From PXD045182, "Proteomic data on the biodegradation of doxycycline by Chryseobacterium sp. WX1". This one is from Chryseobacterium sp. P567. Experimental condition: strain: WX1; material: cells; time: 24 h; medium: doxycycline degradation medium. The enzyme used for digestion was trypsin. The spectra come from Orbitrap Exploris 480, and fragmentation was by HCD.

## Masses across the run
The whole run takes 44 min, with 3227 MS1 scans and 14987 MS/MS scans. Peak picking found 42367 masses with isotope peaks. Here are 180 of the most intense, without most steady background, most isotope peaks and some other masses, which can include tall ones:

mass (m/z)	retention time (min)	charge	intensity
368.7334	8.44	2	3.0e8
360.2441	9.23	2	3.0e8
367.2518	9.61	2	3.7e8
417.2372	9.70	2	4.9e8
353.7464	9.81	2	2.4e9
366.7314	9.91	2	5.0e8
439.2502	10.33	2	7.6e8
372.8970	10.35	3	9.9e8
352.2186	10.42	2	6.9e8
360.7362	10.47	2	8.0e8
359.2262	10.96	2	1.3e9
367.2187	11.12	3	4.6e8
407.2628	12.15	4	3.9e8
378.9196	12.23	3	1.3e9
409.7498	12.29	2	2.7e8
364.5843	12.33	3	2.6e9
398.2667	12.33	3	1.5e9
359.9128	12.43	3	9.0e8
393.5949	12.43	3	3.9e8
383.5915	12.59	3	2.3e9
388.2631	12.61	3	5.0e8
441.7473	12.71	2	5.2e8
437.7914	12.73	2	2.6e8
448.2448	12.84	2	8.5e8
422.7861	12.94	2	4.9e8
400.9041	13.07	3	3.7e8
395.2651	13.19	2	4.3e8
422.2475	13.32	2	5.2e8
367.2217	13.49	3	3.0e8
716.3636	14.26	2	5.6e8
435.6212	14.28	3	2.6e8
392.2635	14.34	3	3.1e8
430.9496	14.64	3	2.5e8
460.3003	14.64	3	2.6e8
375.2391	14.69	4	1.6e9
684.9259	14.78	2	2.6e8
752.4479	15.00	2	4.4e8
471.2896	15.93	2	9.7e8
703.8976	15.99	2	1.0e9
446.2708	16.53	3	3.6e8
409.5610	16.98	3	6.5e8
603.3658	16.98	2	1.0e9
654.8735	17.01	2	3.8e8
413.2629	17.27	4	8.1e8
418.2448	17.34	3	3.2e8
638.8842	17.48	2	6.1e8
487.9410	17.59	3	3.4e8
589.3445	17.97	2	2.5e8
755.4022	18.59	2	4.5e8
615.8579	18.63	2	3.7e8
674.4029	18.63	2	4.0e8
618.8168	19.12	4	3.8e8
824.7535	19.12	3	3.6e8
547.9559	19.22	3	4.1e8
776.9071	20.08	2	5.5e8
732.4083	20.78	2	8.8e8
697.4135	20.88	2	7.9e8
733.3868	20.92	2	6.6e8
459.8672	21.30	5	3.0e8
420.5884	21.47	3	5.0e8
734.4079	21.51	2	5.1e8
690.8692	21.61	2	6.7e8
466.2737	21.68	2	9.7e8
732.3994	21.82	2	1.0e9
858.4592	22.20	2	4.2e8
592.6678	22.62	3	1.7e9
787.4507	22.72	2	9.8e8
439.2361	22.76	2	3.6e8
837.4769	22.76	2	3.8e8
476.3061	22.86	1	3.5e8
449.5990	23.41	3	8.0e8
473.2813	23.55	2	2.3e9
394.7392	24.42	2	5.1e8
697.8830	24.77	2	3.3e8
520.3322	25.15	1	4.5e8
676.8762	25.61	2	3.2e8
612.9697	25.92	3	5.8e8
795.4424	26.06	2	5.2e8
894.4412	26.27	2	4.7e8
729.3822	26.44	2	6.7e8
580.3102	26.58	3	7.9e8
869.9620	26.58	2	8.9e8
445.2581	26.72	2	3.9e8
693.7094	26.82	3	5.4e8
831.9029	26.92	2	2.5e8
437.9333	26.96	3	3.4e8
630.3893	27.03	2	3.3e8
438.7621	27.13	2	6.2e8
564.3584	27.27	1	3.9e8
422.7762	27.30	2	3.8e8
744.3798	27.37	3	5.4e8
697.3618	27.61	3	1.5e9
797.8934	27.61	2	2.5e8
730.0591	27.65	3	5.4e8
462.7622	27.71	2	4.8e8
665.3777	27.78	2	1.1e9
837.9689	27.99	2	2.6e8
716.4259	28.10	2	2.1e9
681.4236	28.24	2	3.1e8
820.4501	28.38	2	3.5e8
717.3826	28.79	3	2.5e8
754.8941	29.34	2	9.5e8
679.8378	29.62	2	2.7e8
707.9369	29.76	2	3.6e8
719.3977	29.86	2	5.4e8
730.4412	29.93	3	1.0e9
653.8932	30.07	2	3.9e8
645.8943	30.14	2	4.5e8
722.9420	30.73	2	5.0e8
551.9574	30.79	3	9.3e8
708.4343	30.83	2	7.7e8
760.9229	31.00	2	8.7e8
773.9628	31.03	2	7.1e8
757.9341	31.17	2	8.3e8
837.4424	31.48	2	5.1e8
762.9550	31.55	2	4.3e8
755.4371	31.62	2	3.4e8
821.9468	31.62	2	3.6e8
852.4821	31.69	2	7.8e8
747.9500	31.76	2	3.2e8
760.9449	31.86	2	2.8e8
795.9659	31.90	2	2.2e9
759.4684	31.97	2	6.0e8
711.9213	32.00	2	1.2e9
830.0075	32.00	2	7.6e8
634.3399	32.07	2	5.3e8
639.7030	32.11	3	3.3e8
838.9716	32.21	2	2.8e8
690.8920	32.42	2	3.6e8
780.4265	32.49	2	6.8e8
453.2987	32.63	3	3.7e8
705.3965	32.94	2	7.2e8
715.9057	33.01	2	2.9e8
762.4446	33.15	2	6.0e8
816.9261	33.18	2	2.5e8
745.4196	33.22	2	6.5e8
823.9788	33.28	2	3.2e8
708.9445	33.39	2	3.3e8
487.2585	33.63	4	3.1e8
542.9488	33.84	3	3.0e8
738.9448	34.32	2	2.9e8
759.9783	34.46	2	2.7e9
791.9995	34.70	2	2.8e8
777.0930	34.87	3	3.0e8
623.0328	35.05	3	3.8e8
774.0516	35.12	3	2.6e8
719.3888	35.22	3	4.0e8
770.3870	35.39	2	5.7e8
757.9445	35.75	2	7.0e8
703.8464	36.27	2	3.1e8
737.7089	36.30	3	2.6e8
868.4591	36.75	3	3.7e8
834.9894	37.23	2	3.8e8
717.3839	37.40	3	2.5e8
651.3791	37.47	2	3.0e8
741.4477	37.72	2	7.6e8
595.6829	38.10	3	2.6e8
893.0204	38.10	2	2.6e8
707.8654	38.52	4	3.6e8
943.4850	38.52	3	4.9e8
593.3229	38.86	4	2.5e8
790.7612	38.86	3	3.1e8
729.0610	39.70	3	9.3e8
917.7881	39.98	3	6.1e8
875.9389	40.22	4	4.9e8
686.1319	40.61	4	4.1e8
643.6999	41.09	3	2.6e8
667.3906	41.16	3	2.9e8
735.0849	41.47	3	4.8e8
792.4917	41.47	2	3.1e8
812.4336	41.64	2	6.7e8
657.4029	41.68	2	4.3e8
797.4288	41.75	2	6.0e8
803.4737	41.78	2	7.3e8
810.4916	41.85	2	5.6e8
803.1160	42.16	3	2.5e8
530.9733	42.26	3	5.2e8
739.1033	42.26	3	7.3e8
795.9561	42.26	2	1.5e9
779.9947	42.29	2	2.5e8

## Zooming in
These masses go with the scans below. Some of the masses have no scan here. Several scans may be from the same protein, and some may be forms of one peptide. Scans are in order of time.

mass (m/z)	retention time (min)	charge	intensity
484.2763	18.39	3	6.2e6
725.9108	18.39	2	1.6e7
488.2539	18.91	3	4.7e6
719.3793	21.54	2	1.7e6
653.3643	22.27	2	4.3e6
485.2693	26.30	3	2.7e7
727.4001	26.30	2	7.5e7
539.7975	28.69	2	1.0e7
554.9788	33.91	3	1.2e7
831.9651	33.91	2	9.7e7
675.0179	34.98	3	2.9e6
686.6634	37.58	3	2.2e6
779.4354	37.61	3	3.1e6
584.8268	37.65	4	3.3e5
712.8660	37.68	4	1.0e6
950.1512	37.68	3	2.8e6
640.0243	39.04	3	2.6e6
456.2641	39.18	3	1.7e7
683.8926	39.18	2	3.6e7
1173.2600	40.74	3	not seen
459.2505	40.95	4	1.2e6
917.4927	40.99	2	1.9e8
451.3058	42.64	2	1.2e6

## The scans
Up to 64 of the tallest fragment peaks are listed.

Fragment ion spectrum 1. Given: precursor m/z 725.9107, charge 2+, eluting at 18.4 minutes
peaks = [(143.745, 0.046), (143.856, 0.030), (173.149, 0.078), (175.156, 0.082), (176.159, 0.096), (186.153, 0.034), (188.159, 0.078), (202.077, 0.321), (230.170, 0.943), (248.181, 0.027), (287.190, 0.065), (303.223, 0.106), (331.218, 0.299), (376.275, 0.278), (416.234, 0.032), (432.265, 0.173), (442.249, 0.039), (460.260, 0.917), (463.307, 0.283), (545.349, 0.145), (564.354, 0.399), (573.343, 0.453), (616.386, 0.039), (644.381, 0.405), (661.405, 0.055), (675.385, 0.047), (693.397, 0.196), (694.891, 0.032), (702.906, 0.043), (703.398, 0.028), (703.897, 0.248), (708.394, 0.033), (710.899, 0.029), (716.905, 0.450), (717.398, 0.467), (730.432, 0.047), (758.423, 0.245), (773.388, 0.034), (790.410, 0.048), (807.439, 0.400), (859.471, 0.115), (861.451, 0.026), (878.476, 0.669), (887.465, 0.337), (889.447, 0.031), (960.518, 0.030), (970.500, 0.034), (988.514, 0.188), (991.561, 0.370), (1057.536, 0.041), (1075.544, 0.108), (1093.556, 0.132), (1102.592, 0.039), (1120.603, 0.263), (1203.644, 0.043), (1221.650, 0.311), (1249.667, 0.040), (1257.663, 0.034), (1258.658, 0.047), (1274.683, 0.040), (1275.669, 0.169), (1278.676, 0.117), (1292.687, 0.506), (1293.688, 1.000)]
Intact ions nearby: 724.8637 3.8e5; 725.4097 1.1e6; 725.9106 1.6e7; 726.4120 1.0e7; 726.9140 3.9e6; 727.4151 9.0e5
Proposed sequence: [TMT6plex]-TEIANETSK[TMT6plex]
Estimated confidence: 99%
Source protein: LemA family protein (EG352_09675, A0AAD0YW55, Chryseobacterium indologenes)
Explained peaks: y_1 (376.275); y_2 (463.307); y_3 (564.354); y_4 (693.397); y_5 (807.439); y_6 (878.476); y_7 (991.561); y_8 (1120.603); b_1 (331.218); b_2 (460.260); b_3 (573.343); b_4 (644.381); b_5 (758.423); b_6 (887.465); b_7 (988.514); b_8 (1075.544); y_4-H2O (675.385); y_5-NH3 (790.410); y_6-NH3 (861.451); y_8-H2O (1102.592); b_2-H2O (442.249); b_7-H2O (970.500); b_8-H2O (1057.536); a_1 (303.223); a_2 (432.265); a_3 (545.349); a_4 (616.386); a_5 (730.432); a_6 (859.471); a_7 (960.518); precursor-H2O 2+ (716.905); precursor-NH3 2+ (717.398); whole tag (230.170)

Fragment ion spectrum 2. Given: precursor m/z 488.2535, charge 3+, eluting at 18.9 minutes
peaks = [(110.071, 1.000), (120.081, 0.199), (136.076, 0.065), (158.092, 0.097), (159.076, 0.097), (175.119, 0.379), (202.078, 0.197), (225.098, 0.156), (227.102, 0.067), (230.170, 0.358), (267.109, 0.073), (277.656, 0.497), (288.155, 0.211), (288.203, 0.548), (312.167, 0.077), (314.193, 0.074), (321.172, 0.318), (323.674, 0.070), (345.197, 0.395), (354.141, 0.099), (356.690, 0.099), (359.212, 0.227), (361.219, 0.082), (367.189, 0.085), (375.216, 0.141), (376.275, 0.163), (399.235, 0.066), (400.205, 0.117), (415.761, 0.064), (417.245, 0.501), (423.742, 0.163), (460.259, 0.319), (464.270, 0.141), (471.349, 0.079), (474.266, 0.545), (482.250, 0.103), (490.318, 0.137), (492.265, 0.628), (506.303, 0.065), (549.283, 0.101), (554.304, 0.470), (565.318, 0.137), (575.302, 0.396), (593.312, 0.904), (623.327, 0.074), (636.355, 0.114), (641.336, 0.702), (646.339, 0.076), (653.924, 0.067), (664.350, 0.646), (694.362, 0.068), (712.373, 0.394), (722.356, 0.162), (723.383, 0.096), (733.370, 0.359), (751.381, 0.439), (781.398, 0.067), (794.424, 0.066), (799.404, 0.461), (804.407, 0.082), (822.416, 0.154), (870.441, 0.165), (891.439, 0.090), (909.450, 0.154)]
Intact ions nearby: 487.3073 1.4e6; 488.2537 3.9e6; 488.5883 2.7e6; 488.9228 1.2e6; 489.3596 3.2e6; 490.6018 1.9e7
Proposed sequence: [TMT6plex]-DFTASASHEIR
Estimated confidence: 99%
Source protein: histidine kinase (EU348_02260, A0A411DI52, Chryseobacterium indologenes)
Explained peaks: y_1 (175.119); y_2 (288.203); y_3 (417.245); y_4 (554.304); y_4 2+ (277.656); y_5 (641.336); y_5 2+ (321.172); y_6 (712.373); y_6 2+ (356.690); y_7 (799.404); y_7 2+ (400.205); y_8 (870.441); b_1 (345.197); b_2 (492.265); b_3 (593.312); b_4 (664.350); b_5 (751.381); b_6 (822.416); b_7 (909.450); y_1-NH3 (158.092); y_3-H2O (399.235); y_5-H2O (623.327); y_5-H2O 2+ (312.167); y_6-H2O (694.362); y_7-H2O (781.398); b_3-H2O (575.302); b_4-H2O (646.339); b_5-H2O (733.370); b_6-H2O (804.407); b_7-H2O (891.439); a_2 (464.270); a_3 (565.318); a_4 (636.355); a_5 (723.383); a_6 (794.424); precursor-H2O 3+ (482.250); internal AS (159.076); internal SH (225.098); internal HE (267.109); internal SHE (354.141); Imm-H (110.071); Imm-F (120.081); whole tag (230.170)

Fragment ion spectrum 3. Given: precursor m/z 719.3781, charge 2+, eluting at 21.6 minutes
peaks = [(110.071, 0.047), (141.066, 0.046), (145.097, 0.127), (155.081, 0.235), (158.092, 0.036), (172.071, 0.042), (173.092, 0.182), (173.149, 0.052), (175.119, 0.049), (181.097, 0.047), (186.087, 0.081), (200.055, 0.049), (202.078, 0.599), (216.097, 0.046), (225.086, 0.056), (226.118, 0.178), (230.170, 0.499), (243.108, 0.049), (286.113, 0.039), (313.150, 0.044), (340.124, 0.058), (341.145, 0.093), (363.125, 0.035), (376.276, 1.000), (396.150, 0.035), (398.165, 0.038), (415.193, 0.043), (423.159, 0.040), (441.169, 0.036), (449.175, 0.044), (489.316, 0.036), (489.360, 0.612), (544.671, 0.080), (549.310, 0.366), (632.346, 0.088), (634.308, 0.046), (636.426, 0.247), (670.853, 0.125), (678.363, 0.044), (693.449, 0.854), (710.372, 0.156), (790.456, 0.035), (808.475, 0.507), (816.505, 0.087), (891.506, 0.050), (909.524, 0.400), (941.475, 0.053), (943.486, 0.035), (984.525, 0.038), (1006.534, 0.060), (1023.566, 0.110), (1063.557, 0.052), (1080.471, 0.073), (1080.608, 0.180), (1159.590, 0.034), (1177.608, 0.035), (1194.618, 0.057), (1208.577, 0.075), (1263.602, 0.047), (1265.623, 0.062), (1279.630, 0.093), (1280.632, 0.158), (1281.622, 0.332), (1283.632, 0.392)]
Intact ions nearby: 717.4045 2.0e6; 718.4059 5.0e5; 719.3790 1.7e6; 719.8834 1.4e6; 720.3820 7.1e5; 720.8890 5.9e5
Proposed sequence: ATANGNTDGFIK[TMT6plex]
Estimated confidence: 99%
Source protein: Dihydrolipoyl dehydrogenase (lpdA, A0A411DMB2, Chryseobacterium indologenes)
Explained peaks: y_1 (376.276); y_2 (489.360); y_3 (636.426); y_4 (693.449); y_5 (808.475); y_6 (909.524); y_7 (1023.566); b_2 (173.092); b_5 (415.193); y_6-H2O (891.506); y_7-NH3 (1006.534); y_8-NH3 (1063.557); y_9-NH3 (1177.608); b_2-H2O (155.081); b_3-H2O (226.118); b_4-NH3 (341.145); b_5-NH3 (398.165); a_2 (145.097); precursor-H2O 2+ (710.372); internal AN-CO (158.092); internal NG (172.071); internal AN (186.087); internal NT (216.097); internal ANG (243.108); internal NGN (286.113); whole tag (230.170)

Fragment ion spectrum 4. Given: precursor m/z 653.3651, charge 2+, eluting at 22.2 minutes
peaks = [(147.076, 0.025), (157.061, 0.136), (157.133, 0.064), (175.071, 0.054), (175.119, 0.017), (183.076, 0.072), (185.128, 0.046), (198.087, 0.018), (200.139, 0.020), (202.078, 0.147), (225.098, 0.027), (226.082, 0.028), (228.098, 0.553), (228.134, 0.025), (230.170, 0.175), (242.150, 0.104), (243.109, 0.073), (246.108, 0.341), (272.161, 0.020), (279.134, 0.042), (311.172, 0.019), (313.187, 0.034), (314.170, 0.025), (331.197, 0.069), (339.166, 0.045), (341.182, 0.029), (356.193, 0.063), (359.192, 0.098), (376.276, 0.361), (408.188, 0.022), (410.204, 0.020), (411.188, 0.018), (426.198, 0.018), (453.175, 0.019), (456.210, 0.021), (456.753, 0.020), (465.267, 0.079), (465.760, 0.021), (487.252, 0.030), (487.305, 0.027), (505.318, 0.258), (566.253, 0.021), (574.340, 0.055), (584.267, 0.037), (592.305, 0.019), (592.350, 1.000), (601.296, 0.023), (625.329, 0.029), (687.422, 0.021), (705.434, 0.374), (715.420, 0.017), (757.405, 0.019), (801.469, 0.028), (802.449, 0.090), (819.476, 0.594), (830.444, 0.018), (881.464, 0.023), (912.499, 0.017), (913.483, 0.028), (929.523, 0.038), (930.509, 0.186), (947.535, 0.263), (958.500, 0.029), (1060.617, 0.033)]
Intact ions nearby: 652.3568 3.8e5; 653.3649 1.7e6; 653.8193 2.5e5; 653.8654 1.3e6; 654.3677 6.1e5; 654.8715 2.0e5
Proposed sequence: SSALQNLSEK[TMT6plex]
Estimated confidence: 99%
Source protein: Trehalase (EU348_06020, A0A411DK96, Chryseobacterium indologenes)
Explained peaks: y_1 (376.276); y_2 (505.318); y_3 (592.350); y_4 (705.434); y_5 (819.476); y_6 (947.535); y_7 (1060.617); b_2 (175.071); b_3 (246.108); b_4 (359.192); b_5 (487.252); b_6 (601.296); y_2-H2O (487.305); y_3-H2O (574.340); y_4-H2O (687.422); y_5-H2O (801.469); y_5-NH3 (802.449); y_6-H2O (929.523); y_6-NH3 (930.509); y_6-H2O 2+ (465.267); y_6-NH3 2+ (465.760); b_2-H2O (157.061); b_3-H2O (228.098); b_4-H2O (341.182); b_6-NH3 (584.267); a_2 (147.076); a_4 (331.197); internal AL-CO (157.133); internal AL (185.128); internal NL-CO (200.139); internal NL (228.134); internal LQ (242.150); internal QN (243.109); internal SAL (272.161); internal ALQ (313.187); internal LQN (356.193); whole tag (230.170)

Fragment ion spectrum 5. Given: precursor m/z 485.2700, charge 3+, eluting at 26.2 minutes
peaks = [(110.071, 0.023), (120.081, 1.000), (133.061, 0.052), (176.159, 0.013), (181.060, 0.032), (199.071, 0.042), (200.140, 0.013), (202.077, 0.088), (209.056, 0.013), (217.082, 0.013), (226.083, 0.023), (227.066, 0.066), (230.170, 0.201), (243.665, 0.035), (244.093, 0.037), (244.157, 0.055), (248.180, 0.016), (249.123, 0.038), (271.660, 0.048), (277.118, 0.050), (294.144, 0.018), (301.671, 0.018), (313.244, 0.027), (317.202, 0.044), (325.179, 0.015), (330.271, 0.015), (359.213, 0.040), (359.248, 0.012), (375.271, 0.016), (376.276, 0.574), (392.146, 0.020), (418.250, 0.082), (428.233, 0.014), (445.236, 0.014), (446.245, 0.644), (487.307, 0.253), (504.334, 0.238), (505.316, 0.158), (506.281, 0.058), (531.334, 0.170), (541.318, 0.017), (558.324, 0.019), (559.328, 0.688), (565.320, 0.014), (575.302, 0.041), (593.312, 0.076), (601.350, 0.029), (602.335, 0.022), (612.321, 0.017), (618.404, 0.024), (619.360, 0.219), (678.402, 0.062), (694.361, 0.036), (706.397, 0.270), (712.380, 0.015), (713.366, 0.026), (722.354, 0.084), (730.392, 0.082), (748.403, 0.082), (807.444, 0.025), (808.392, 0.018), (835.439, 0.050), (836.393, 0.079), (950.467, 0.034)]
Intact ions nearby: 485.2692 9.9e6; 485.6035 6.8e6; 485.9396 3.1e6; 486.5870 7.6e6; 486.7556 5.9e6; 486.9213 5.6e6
Proposed sequence: [TMT6plex]-SEIFEDQK[TMT6plex]
Estimated confidence: 99%
Source protein: Trehalase (EU348_06020, A0A411DK96, Chryseobacterium indologenes)
Explained peaks: y_1 (376.276); y_2 (504.334); y_3 (619.360); y_4 (748.403); b_1 (317.202); b_2 (446.245); b_3 (559.328); b_4 (706.397); b_5 (835.439); b_6 (950.467); y_1-NH3 (359.248); y_2-NH3 (487.307); y_2-NH3 2+ (244.157); y_3-H2O (601.350); y_3-NH3 (602.335); y_3-NH3 2+ (301.671); y_4-H2O (730.392); b_2-H2O (428.233); b_3-H2O (541.318); a_2 (418.250); a_3 (531.334); a_4 (678.402); a_5 (807.444); internal DQ (244.093); internal FE-CO (249.123); internal FE (277.118); internal FED (392.146); Imm-F (120.081); whole tag (230.170)

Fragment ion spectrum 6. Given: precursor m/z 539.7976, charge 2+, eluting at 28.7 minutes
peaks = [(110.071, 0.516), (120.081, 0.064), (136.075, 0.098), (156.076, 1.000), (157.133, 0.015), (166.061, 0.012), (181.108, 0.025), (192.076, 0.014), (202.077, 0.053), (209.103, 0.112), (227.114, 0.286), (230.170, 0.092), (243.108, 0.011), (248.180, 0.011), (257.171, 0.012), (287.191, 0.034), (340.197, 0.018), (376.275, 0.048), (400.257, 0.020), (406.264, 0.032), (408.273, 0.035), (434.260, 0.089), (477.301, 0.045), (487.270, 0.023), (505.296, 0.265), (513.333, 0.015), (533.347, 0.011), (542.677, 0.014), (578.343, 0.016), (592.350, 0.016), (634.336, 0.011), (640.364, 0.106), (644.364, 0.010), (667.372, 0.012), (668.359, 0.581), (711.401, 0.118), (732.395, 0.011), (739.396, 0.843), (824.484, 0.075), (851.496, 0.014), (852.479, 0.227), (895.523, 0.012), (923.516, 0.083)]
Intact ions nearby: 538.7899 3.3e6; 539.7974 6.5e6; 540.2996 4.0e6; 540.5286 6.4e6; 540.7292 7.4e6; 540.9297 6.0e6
Proposed sequence: [TMT6plex]-GFAYAIAH
Estimated confidence: 99%
Source protein: Proline-specific endopeptidase (AOB46_03455, A0A0N0ZY24, Chryseobacterium indologenes)
Explained peaks: y_1 (156.076); y_2 (227.114); y_3 (340.197); b_1 (287.191); b_2 (434.260); b_3 (505.296); b_4 (668.359); b_5 (739.396); b_6 (852.479); b_7 (923.516); y_2-H2O (209.103); a_2 (406.264); a_3 (477.301); a_4 (640.364); a_5 (711.401); a_6 (824.484); a_7 (895.523); Imm-H (110.071); Imm-F (120.081); Imm-Y (136.075); whole tag (230.170)

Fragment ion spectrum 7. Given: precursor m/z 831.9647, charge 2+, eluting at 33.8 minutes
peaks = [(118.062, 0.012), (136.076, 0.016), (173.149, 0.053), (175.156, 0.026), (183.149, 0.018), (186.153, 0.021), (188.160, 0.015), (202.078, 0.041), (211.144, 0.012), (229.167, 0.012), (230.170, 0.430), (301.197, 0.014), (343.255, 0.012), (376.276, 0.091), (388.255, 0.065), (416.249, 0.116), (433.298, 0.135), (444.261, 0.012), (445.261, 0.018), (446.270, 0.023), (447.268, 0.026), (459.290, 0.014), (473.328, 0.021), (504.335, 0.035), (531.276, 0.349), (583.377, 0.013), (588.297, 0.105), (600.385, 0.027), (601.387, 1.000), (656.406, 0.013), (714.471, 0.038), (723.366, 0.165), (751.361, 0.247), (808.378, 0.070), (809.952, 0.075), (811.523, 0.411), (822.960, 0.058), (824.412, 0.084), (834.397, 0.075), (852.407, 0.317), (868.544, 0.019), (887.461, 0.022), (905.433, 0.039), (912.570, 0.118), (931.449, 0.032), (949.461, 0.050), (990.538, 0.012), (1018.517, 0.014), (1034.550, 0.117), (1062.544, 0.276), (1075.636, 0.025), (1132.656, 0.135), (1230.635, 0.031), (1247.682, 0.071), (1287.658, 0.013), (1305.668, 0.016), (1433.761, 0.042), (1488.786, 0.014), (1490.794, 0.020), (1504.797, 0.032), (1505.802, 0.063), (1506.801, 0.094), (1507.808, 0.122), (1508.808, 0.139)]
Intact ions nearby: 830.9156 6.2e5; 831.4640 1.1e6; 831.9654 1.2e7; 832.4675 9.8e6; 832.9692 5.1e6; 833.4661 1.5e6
Proposed sequence: [TMT6plex]-WDGYTPIPAGK[TMT6plex]
Estimated confidence: 99%
Source protein: Urea amidohydrolase (EU348_07965, A0A411DL59, Chryseobacterium indologenes)
Explained peaks: y_1 (376.276); y_2 (433.298); y_3 (504.335); y_4 (601.387); y_5 (714.471); y_6 (811.523); y_7 (912.570); y_8 (1075.636); y_9 (1132.656); y_10 (1247.682); b_1 (416.249); b_2 (531.276); b_3 (588.297); b_4 (751.361); b_5 (852.407); b_6 (949.461); b_7 (1062.544); b_9 (1230.635); b_10 (1287.658); y_4-H2O (583.377); b_5-H2O (834.397); b_6-H2O (931.449); a_1 (388.255); a_4 (723.366); a_5 (824.412); a_7 (1034.550); precursor-H2O 2+ (822.960); internal PI-CO (183.149); internal PI (211.144); Imm-Y (136.076); whole tag (230.170)

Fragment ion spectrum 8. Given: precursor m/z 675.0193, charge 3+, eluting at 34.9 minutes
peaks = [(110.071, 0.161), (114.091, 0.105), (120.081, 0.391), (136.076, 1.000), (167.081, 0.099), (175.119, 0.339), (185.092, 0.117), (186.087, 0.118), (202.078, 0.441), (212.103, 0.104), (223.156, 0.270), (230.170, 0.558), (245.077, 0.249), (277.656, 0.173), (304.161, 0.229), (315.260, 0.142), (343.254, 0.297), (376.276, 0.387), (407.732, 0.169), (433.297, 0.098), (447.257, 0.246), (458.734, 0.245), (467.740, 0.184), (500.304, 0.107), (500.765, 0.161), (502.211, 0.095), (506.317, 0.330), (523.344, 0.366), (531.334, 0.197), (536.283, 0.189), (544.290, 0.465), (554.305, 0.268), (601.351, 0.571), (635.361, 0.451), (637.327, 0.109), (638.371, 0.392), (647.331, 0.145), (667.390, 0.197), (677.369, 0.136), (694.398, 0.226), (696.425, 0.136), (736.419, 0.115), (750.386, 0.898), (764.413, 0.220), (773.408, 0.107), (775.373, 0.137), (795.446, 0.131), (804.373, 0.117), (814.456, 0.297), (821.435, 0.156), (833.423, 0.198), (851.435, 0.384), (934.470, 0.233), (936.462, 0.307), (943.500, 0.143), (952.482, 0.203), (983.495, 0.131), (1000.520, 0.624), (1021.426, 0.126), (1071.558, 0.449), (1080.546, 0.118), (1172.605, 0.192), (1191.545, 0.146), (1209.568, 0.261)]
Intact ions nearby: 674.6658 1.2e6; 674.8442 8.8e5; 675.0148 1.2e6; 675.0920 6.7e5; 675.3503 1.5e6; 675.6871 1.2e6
Proposed sequence: [TMT6plex]-LYEDTTAGEFLHERL
Estimated confidence: 90%
Source protein: Isopenicillin N synthase family oxygenase (EG352_14315, A0AAD0YX22, Chryseobacterium indologenes)
Explained peaks: y_4 (554.305); y_4 2+ (277.656); y_5 (667.390); y_6 (814.456); y_6 2+ (407.732); y_7 (943.500); y_8 (1000.520); y_8 2+ (500.765); y_9 (1071.558); y_9 2+ (536.283); y_10 (1172.605); y_11 2+ (637.327); b_1 (343.254); b_2 (506.317); b_3 (635.361); b_4 (750.386); b_5 (851.435); b_6 (952.482); b_8 (1080.546); y_1-H2O (114.091); y_8-NH3 (983.495); b_5-H2O (833.423); b_6-H2O (934.470); a_1 (315.260); internal ED (245.077); Imm-H (110.071); Imm-F (120.081); Imm-Y (136.076); whole tag (230.170)

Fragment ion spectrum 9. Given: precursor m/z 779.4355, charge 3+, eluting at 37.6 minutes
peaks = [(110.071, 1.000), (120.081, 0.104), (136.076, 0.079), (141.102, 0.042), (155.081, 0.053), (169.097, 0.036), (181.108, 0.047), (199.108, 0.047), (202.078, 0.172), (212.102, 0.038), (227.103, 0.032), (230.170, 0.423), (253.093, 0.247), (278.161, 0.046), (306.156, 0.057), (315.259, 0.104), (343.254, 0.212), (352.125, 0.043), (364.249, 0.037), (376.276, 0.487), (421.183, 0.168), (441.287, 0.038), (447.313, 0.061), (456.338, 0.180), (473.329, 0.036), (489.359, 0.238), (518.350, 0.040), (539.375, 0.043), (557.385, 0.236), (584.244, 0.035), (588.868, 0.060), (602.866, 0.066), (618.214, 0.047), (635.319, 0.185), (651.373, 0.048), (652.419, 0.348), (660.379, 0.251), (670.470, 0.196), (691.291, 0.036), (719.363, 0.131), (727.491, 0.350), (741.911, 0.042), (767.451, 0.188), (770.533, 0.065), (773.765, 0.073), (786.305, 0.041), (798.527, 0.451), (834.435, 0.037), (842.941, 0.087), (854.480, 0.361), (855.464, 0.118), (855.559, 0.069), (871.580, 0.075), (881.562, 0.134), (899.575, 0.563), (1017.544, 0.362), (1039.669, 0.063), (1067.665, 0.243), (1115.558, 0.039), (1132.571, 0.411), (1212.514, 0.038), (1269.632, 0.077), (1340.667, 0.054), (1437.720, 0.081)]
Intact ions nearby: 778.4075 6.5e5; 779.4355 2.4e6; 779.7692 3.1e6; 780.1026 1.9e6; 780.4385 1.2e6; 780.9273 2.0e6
Proposed sequence: [TMT6plex]-ILTLGATPAHN[Deamidated]YSDYLK[TMT6plex]
Estimated confidence: 99%
Source protein: DNA starvation/stationary phase protection protein (EG352_17110, A0A1Z3W7A2, Chryseobacterium indologenes)
Explained peaks: y_1 (376.276); y_2 (489.359); y_3 (652.419); y_4 (767.451); y_5 (854.480); y_6 (1017.544); y_7 (1132.571); y_8 (1269.632); y_8 2+ (635.319); y_9 (1340.667); y_10 (1437.720); y_10 2+ (719.363); b_1 (343.254); b_2 (456.338); b_3 (557.385); b_4 (670.470); b_5 (727.491); b_6 (798.527); b_7 (899.575); b_9 (1067.665); b_10 2+ (602.866); b_11 2+ (660.379); b_12 2+ (741.911); b_14 2+ (842.941); b_3-H2O (539.375); b_7-H2O (881.562); b_11-H2O 2+ (651.373); a_1 (315.259); a_6 (770.533); a_7 (871.580); a_9 (1039.669); precursor-NH3 3+ (773.765); internal PA-CO (141.102); internal PA (169.097); internal TP (199.108); internal HN[Deamidated] (253.093); internal PAH (306.156); internal PAHN[Deamidated] (421.183); internal PAHN[Deamidated]Y (584.244); Imm-H (110.071); Imm-Y (136.076); whole tag (230.170)

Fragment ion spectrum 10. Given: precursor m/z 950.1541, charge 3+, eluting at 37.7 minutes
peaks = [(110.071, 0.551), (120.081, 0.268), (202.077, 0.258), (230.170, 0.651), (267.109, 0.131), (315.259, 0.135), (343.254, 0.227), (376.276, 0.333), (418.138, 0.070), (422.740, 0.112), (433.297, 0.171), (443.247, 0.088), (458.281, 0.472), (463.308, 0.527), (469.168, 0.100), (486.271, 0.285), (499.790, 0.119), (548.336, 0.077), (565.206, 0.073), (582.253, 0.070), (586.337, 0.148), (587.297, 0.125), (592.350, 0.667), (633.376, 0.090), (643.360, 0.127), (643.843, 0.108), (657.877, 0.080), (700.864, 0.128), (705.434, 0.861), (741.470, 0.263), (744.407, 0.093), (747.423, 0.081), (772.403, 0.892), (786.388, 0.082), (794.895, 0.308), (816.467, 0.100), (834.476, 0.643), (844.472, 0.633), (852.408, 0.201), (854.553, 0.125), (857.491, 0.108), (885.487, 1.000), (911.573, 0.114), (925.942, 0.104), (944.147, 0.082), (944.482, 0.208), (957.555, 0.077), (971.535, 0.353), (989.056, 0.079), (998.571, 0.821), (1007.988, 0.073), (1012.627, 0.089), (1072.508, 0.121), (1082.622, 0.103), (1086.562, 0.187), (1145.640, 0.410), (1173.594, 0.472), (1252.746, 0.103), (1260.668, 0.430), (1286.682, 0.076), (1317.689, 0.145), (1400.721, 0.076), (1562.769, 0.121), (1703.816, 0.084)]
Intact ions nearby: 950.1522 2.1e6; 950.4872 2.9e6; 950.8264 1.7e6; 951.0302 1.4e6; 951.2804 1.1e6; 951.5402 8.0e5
Proposed sequence: [TMT6plex]-IDQGEIIFN[Deamidated]GMNISDHEIESK[TMT6plex]
Estimated confidence: 99%
Source protein: ATP-binding cassette domain-containing protein (EU348_09960, A0A411DMH7, Chryseobacterium indologenes)
Explained peaks: y_1 (376.276); y_2 (463.308); y_3 (592.350); y_4 (705.434); y_5 (834.476); y_6 (971.535); y_6 2+ (486.271); y_7 (1086.562); y_8 (1173.594); y_8 2+ (587.297); y_9 (1286.682); y_9 2+ (643.843); y_10 (1400.721); y_10 2+ (700.864); y_12 2+ (794.895); y_13 (1703.816); y_13 2+ (852.408); y_14 2+ (925.942); b_1 (343.254); b_2 (458.281); b_3 (586.337); b_4 (643.360); b_5 (772.403); b_6 (885.487); b_7 (998.571); b_8 (1145.640); b_9 (1260.668); b_10 (1317.689); b_12 (1562.769); b_16 2+ (1007.988); b_17 2+ (1072.508); y_5-H2O (816.467); y_12-NH3 2+ (786.388); a_1 (315.259); a_5 (744.407); a_6 (857.491); precursor-H2O 3+ (944.147); precursor-NH3 3+ (944.482); internal HE (267.109); internal N[Deamidated]GMN (418.138); internal SDHE (469.168); Imm-H (110.071); Imm-F (120.081); whole tag (230.170)

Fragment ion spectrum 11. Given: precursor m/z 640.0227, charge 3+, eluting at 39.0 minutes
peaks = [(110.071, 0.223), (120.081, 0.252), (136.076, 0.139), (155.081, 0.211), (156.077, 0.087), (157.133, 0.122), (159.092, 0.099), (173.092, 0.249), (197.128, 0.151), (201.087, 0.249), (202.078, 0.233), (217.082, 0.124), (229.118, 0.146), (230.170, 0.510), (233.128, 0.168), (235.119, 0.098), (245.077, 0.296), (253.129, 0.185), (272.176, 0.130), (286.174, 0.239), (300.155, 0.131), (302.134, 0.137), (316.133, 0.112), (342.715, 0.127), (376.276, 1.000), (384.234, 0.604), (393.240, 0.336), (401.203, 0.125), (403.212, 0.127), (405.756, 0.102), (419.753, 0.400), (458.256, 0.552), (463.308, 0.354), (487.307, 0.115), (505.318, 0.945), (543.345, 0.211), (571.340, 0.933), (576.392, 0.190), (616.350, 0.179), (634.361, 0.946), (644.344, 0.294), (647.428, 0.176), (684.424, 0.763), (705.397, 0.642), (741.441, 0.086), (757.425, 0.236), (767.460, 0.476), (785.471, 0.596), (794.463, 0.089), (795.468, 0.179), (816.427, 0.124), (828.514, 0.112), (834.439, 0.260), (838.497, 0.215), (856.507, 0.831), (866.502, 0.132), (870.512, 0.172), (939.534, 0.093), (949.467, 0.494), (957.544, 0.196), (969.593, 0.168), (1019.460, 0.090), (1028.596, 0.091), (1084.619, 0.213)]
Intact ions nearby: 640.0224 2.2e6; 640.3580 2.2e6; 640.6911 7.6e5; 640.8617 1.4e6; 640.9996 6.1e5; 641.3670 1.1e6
Proposed sequence: [TMT6plex]-NNLLTAIDEAEEK[TMT6plex]
Estimated confidence: 99%
Source protein: MarR family transcriptional regulator (EU348_22170, A0A411DTU2, Chryseobacterium indologenes)
Explained peaks: y_1 (376.276); y_2 (505.318); y_3 (634.361); y_4 (705.397); y_5 (834.439); y_6 (949.467); b_2 (458.256); b_3 (571.340); b_4 (684.424); b_5 (785.471); b_6 (856.507); b_7 (969.593); b_8 (1084.619); y_2-H2O (487.307); y_3-H2O (616.350); y_5-H2O (816.427); b_5-H2O (767.460); b_6-H2O (838.497); a_3 (543.345); a_6 (828.514); internal TA-H2O (155.081); internal TA (173.092); internal EA (201.087); internal DE-CO (217.082); internal ID (229.118); internal DE (245.077); internal LTA (286.174); internal AID (300.155); internal TAID (401.203); whole tag (230.170)

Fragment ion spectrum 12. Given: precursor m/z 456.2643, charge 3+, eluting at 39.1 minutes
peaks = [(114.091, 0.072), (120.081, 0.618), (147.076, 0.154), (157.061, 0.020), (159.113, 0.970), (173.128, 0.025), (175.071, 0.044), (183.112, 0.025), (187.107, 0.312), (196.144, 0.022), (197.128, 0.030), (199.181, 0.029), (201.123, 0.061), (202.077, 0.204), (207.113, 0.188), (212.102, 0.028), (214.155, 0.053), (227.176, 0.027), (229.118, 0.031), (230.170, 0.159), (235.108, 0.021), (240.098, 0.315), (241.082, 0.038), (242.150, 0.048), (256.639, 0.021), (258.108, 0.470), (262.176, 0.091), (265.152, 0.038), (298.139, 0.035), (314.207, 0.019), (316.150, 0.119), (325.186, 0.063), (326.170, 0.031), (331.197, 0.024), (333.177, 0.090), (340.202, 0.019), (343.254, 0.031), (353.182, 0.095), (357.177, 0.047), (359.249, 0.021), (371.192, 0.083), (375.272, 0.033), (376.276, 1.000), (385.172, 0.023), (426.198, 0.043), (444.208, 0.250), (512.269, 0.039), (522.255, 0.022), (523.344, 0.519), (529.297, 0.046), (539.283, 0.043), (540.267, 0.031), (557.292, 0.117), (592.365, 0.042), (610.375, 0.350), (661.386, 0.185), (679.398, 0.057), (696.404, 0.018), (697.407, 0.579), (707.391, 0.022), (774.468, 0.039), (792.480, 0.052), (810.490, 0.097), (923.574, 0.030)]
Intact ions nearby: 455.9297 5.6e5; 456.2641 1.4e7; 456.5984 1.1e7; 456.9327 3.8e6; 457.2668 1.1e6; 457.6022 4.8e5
Proposed sequence: SVEQILSSFK[TMT6plex]
Estimated confidence: 99%
Source protein: DNA starvation/stationary phase protection protein (EG352_17110, A0A1Z3W7A2, Chryseobacterium indologenes)
Explained peaks: y_1 (376.276); y_2 (523.344); y_2 2+ (262.176); y_3 (610.375); y_4 (697.407); y_5 (810.490); y_6 (923.574); b_2 (187.107); b_3 (316.150); b_4 (444.208); b_5 (557.292); y_1-NH3 (359.249); y_3-H2O (592.365); y_4-H2O (679.398); y_4-H2O 2+ (340.202); y_5-H2O (792.480); b_3-H2O (298.139); b_4-H2O (426.198); b_5-H2O (539.283); b_5-NH3 (540.267); a_2 (159.113); a_5 (529.297); internal SS-CO (147.076); internal SS-H2O (157.061); internal LS-CO (173.128); internal SS (175.071); internal LS-H2O (183.112); internal IL-CO (199.181); internal LS (201.123); internal SF-CO (207.113); internal QI-CO (214.155); internal IL (227.176); internal VE (229.118); internal SF (235.108); internal EQ-H2O (240.098); internal QI (242.150); internal EQ (258.108); internal ILS (314.207); internal EQI-H2O (353.182); internal VEQ (357.177); internal EQI (371.192); Imm-F (120.081); whole tag (230.170)

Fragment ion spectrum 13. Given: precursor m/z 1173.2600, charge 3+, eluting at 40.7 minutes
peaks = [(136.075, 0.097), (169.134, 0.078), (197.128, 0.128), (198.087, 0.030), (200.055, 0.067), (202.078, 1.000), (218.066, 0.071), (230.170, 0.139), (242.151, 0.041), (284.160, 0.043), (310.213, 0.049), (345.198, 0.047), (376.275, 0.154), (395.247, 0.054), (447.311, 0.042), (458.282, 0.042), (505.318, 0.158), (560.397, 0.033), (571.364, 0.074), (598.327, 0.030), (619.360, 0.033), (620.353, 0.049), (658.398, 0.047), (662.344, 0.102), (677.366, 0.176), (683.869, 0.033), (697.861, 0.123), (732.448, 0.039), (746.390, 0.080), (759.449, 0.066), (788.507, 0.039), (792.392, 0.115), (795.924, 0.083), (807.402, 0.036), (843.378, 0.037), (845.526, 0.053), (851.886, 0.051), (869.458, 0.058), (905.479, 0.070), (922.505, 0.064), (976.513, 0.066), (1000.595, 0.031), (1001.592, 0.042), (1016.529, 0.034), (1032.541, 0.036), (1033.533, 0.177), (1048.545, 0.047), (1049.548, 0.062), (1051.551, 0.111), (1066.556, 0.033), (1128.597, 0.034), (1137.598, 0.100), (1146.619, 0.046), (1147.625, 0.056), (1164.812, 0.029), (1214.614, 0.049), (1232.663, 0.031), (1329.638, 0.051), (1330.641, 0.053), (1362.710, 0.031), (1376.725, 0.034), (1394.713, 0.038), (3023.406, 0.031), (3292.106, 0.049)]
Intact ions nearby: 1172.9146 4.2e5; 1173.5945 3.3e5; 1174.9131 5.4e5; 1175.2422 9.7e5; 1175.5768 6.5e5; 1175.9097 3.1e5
Proposed sequence: [TMT6plex]-SK[TMT6plex]DFEEEAPVFFN[Deamidated]EN[Deamidated]SDNILLNEK[TMT6plex]
Estimated confidence: 30%
Other possibilities: [TMT6plex]-SK[TMT6plex]DFEEEAPVFFN[Deamidated]ENSDN[Deamidated]ILLNEK[TMT6plex] (confidence 20%); [TMT6plex]-SK[TMT6plex]DFEEEAPVFFNEN[Deamidated]SDN[Deamidated]ILLNEK[TMT6plex] (confidence 20%); [TMT6plex]-SK[TMT6plex]DFEEEAPVFFN[Deamidated]ENSDNILLNEK[TMT6plex] via the M+1 peak (confidence 5%)
Source protein: histidine kinase (EU348_02260, A0A411DI52, Chryseobacterium indologenes), if the peptide is right
Explained peaks for the first candidate: y_1 (376.275); y_2 (505.318); y_3 (619.360); y_4 (732.448); y_5 (845.526); b_3 2+ (395.247); b_7 2+ (662.344); b_8 (1394.713); b_8 2+ (697.861); b_9 2+ (746.390); b_10 2+ (795.924); b_11 2+ (869.458); whole tag (230.170)

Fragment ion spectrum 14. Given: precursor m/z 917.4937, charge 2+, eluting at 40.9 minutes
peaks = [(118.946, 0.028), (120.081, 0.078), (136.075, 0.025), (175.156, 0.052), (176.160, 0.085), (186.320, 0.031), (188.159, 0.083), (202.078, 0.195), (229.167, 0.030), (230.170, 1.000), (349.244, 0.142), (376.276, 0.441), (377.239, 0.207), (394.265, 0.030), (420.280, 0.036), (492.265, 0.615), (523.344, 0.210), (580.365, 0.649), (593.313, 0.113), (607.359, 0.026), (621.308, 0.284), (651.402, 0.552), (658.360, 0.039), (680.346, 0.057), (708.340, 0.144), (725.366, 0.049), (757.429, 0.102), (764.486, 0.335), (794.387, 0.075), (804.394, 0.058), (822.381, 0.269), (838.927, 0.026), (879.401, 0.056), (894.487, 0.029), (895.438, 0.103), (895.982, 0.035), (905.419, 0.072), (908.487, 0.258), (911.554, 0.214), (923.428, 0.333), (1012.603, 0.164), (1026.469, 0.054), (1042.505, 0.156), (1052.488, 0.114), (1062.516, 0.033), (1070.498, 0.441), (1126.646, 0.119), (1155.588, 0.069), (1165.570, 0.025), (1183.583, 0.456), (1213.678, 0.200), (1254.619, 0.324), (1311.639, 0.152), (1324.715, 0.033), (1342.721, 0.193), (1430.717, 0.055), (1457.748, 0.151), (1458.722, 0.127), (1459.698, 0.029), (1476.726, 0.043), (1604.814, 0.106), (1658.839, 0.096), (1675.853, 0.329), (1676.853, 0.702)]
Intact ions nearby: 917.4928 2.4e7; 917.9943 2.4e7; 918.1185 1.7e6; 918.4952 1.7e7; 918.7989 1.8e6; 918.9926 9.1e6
Proposed sequence: [TMT6plex]-FDESNTFLAGFK[TMT6plex]
Estimated confidence: 99%
Source protein: Protein translocase subunit SecY (secY, A0A1Z3W7D4, Chryseobacterium indologenes)
Explained peaks: y_1 (376.276); y_2 (523.344); y_3 (580.365); y_4 (651.402); y_5 (764.486); y_6 (911.554); y_7 (1012.603); y_8 (1126.646); y_9 (1213.678); y_10 (1342.721); y_11 (1457.748); b_1 (377.239); b_2 (492.265); b_3 (621.308); b_4 (708.340); b_5 (822.381); b_6 (923.428); b_7 (1070.498); b_8 (1183.583); b_9 (1254.619); b_10 (1311.639); b_11 (1458.722); y_10-H2O (1324.715); b_6-H2O (905.419); b_7-H2O (1052.488); b_8-H2O (1165.570); a_1 (349.244); a_3 (593.313); a_4 (680.346); a_5 (794.387); a_6 (895.438); a_7 (1042.505); a_8 (1155.588); a_11 (1430.717); precursor-H2O 2+ (908.487); Imm-F (120.081); whole tag (230.170)

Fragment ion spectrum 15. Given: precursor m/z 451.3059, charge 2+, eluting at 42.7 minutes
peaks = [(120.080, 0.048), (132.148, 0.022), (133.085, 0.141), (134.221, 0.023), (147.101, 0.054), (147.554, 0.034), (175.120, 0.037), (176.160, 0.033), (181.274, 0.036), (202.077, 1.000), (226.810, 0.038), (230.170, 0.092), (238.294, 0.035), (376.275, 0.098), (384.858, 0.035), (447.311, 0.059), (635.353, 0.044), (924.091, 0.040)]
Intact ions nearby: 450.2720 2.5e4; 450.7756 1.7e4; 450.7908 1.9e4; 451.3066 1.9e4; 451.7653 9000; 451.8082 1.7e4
Proposed sequence: no reliable match

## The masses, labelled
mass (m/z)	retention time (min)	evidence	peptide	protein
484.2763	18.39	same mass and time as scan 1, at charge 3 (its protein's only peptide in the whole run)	[TMT6plex]-TEIANETSK[TMT6plex]	LemA family protein (A0AAD0YW55) (rests on one peptide)
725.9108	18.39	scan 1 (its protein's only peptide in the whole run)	[TMT6plex]-TEIANETSK[TMT6plex]	LemA family protein (A0AAD0YW55) (rests on one peptide)
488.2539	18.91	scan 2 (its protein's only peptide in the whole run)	[TMT6plex]-DFTASASHEIR	histidine kinase (A0A411DI52) (rests on one peptide)
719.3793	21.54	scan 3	ATANGNTDGFIK[TMT6plex]	lpdA
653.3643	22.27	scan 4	SSALQNLSEK[TMT6plex]	Trehalase (A0A411DK96)
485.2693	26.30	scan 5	[TMT6plex]-SEIFEDQK[TMT6plex]	Trehalase (A0A411DK96)
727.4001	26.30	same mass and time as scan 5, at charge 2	[TMT6plex]-SEIFEDQK[TMT6plex]	Trehalase (A0A411DK96)
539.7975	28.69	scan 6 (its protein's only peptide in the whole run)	[TMT6plex]-GFAYAIAH	Proline-specific endopeptidase (A0A0N0ZY24) (rests on one peptide)
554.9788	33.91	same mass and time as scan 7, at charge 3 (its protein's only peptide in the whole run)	[TMT6plex]-WDGYTPIPAGK[TMT6plex]	Urea amidohydrolase (A0A411DL59) (rests on one peptide)
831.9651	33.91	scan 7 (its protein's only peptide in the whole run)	[TMT6plex]-WDGYTPIPAGK[TMT6plex]	Urea amidohydrolase (A0A411DL59) (rests on one peptide)
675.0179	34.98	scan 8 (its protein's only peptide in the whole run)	[TMT6plex]-LYEDTTAGEFLHERL	Isopenicillin N synthase family oxygenase (A0AAD0YX22) (rests on one peptide)
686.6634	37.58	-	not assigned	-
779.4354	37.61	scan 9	[TMT6plex]-ILTLGATPAHN[Deamidated]YSDYLK[TMT6plex]	DNA starvation/stationary phase protection protein (A0A1Z3W7A2)
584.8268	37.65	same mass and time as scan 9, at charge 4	[TMT6plex]-ILTLGATPAHN[Deamidated]YSDYLK[TMT6plex]	DNA starvation/stationary phase protection protein (A0A1Z3W7A2)
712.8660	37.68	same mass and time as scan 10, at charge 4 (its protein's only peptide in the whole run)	[TMT6plex]-IDQGEIIFN[Deamidated]GMNISDHEIESK[TMT6plex]	ATP-binding cassette domain-containing protein (A0A411DMH7) (rests on one peptide)
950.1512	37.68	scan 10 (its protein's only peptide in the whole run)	[TMT6plex]-IDQGEIIFN[Deamidated]GMNISDHEIESK[TMT6plex]	ATP-binding cassette domain-containing protein (A0A411DMH7) (rests on one peptide)
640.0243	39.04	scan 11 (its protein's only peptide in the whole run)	[TMT6plex]-NNLLTAIDEAEEK[TMT6plex]	MarR family transcriptional regulator (A0A411DTU2) (rests on one peptide)
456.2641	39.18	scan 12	SVEQILSSFK[TMT6plex]	DNA starvation/stationary phase protection protein (A0A1Z3W7A2)
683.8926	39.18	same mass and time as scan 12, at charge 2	SVEQILSSFK[TMT6plex]	DNA starvation/stationary phase protection protein (A0A1Z3W7A2)
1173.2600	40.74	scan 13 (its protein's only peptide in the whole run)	[TMT6plex]-SK[TMT6plex]DFEEEAPVFFN[Deamidated]EN[Deamidated]SDNILLNEK[TMT6plex] (only a guess)	histidine kinase (A0A411DI52), if the peptide is right (rests on one peptide)
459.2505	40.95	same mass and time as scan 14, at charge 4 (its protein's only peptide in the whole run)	[TMT6plex]-FDESNTFLAGFK[TMT6plex]	secY (rests on one peptide)
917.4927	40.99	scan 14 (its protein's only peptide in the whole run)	[TMT6plex]-FDESNTFLAGFK[TMT6plex]	secY (rests on one peptide)
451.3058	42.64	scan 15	not assigned	-

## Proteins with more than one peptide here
- Scans 4 and 5: 2 peptides of Trehalase (EU348_06020, A0A411DK96, Chryseobacterium indologenes). These scans cover residues 20-27 and 313-322 of its 493 residues.
- Scans 9 and 12: 2 peptides of DNA starvation/stationary phase protection protein (EG352_17110, A0A1Z3W7A2, Chryseobacterium indologenes). These scans cover residues 72-88 and 104-113 of its 158 residues.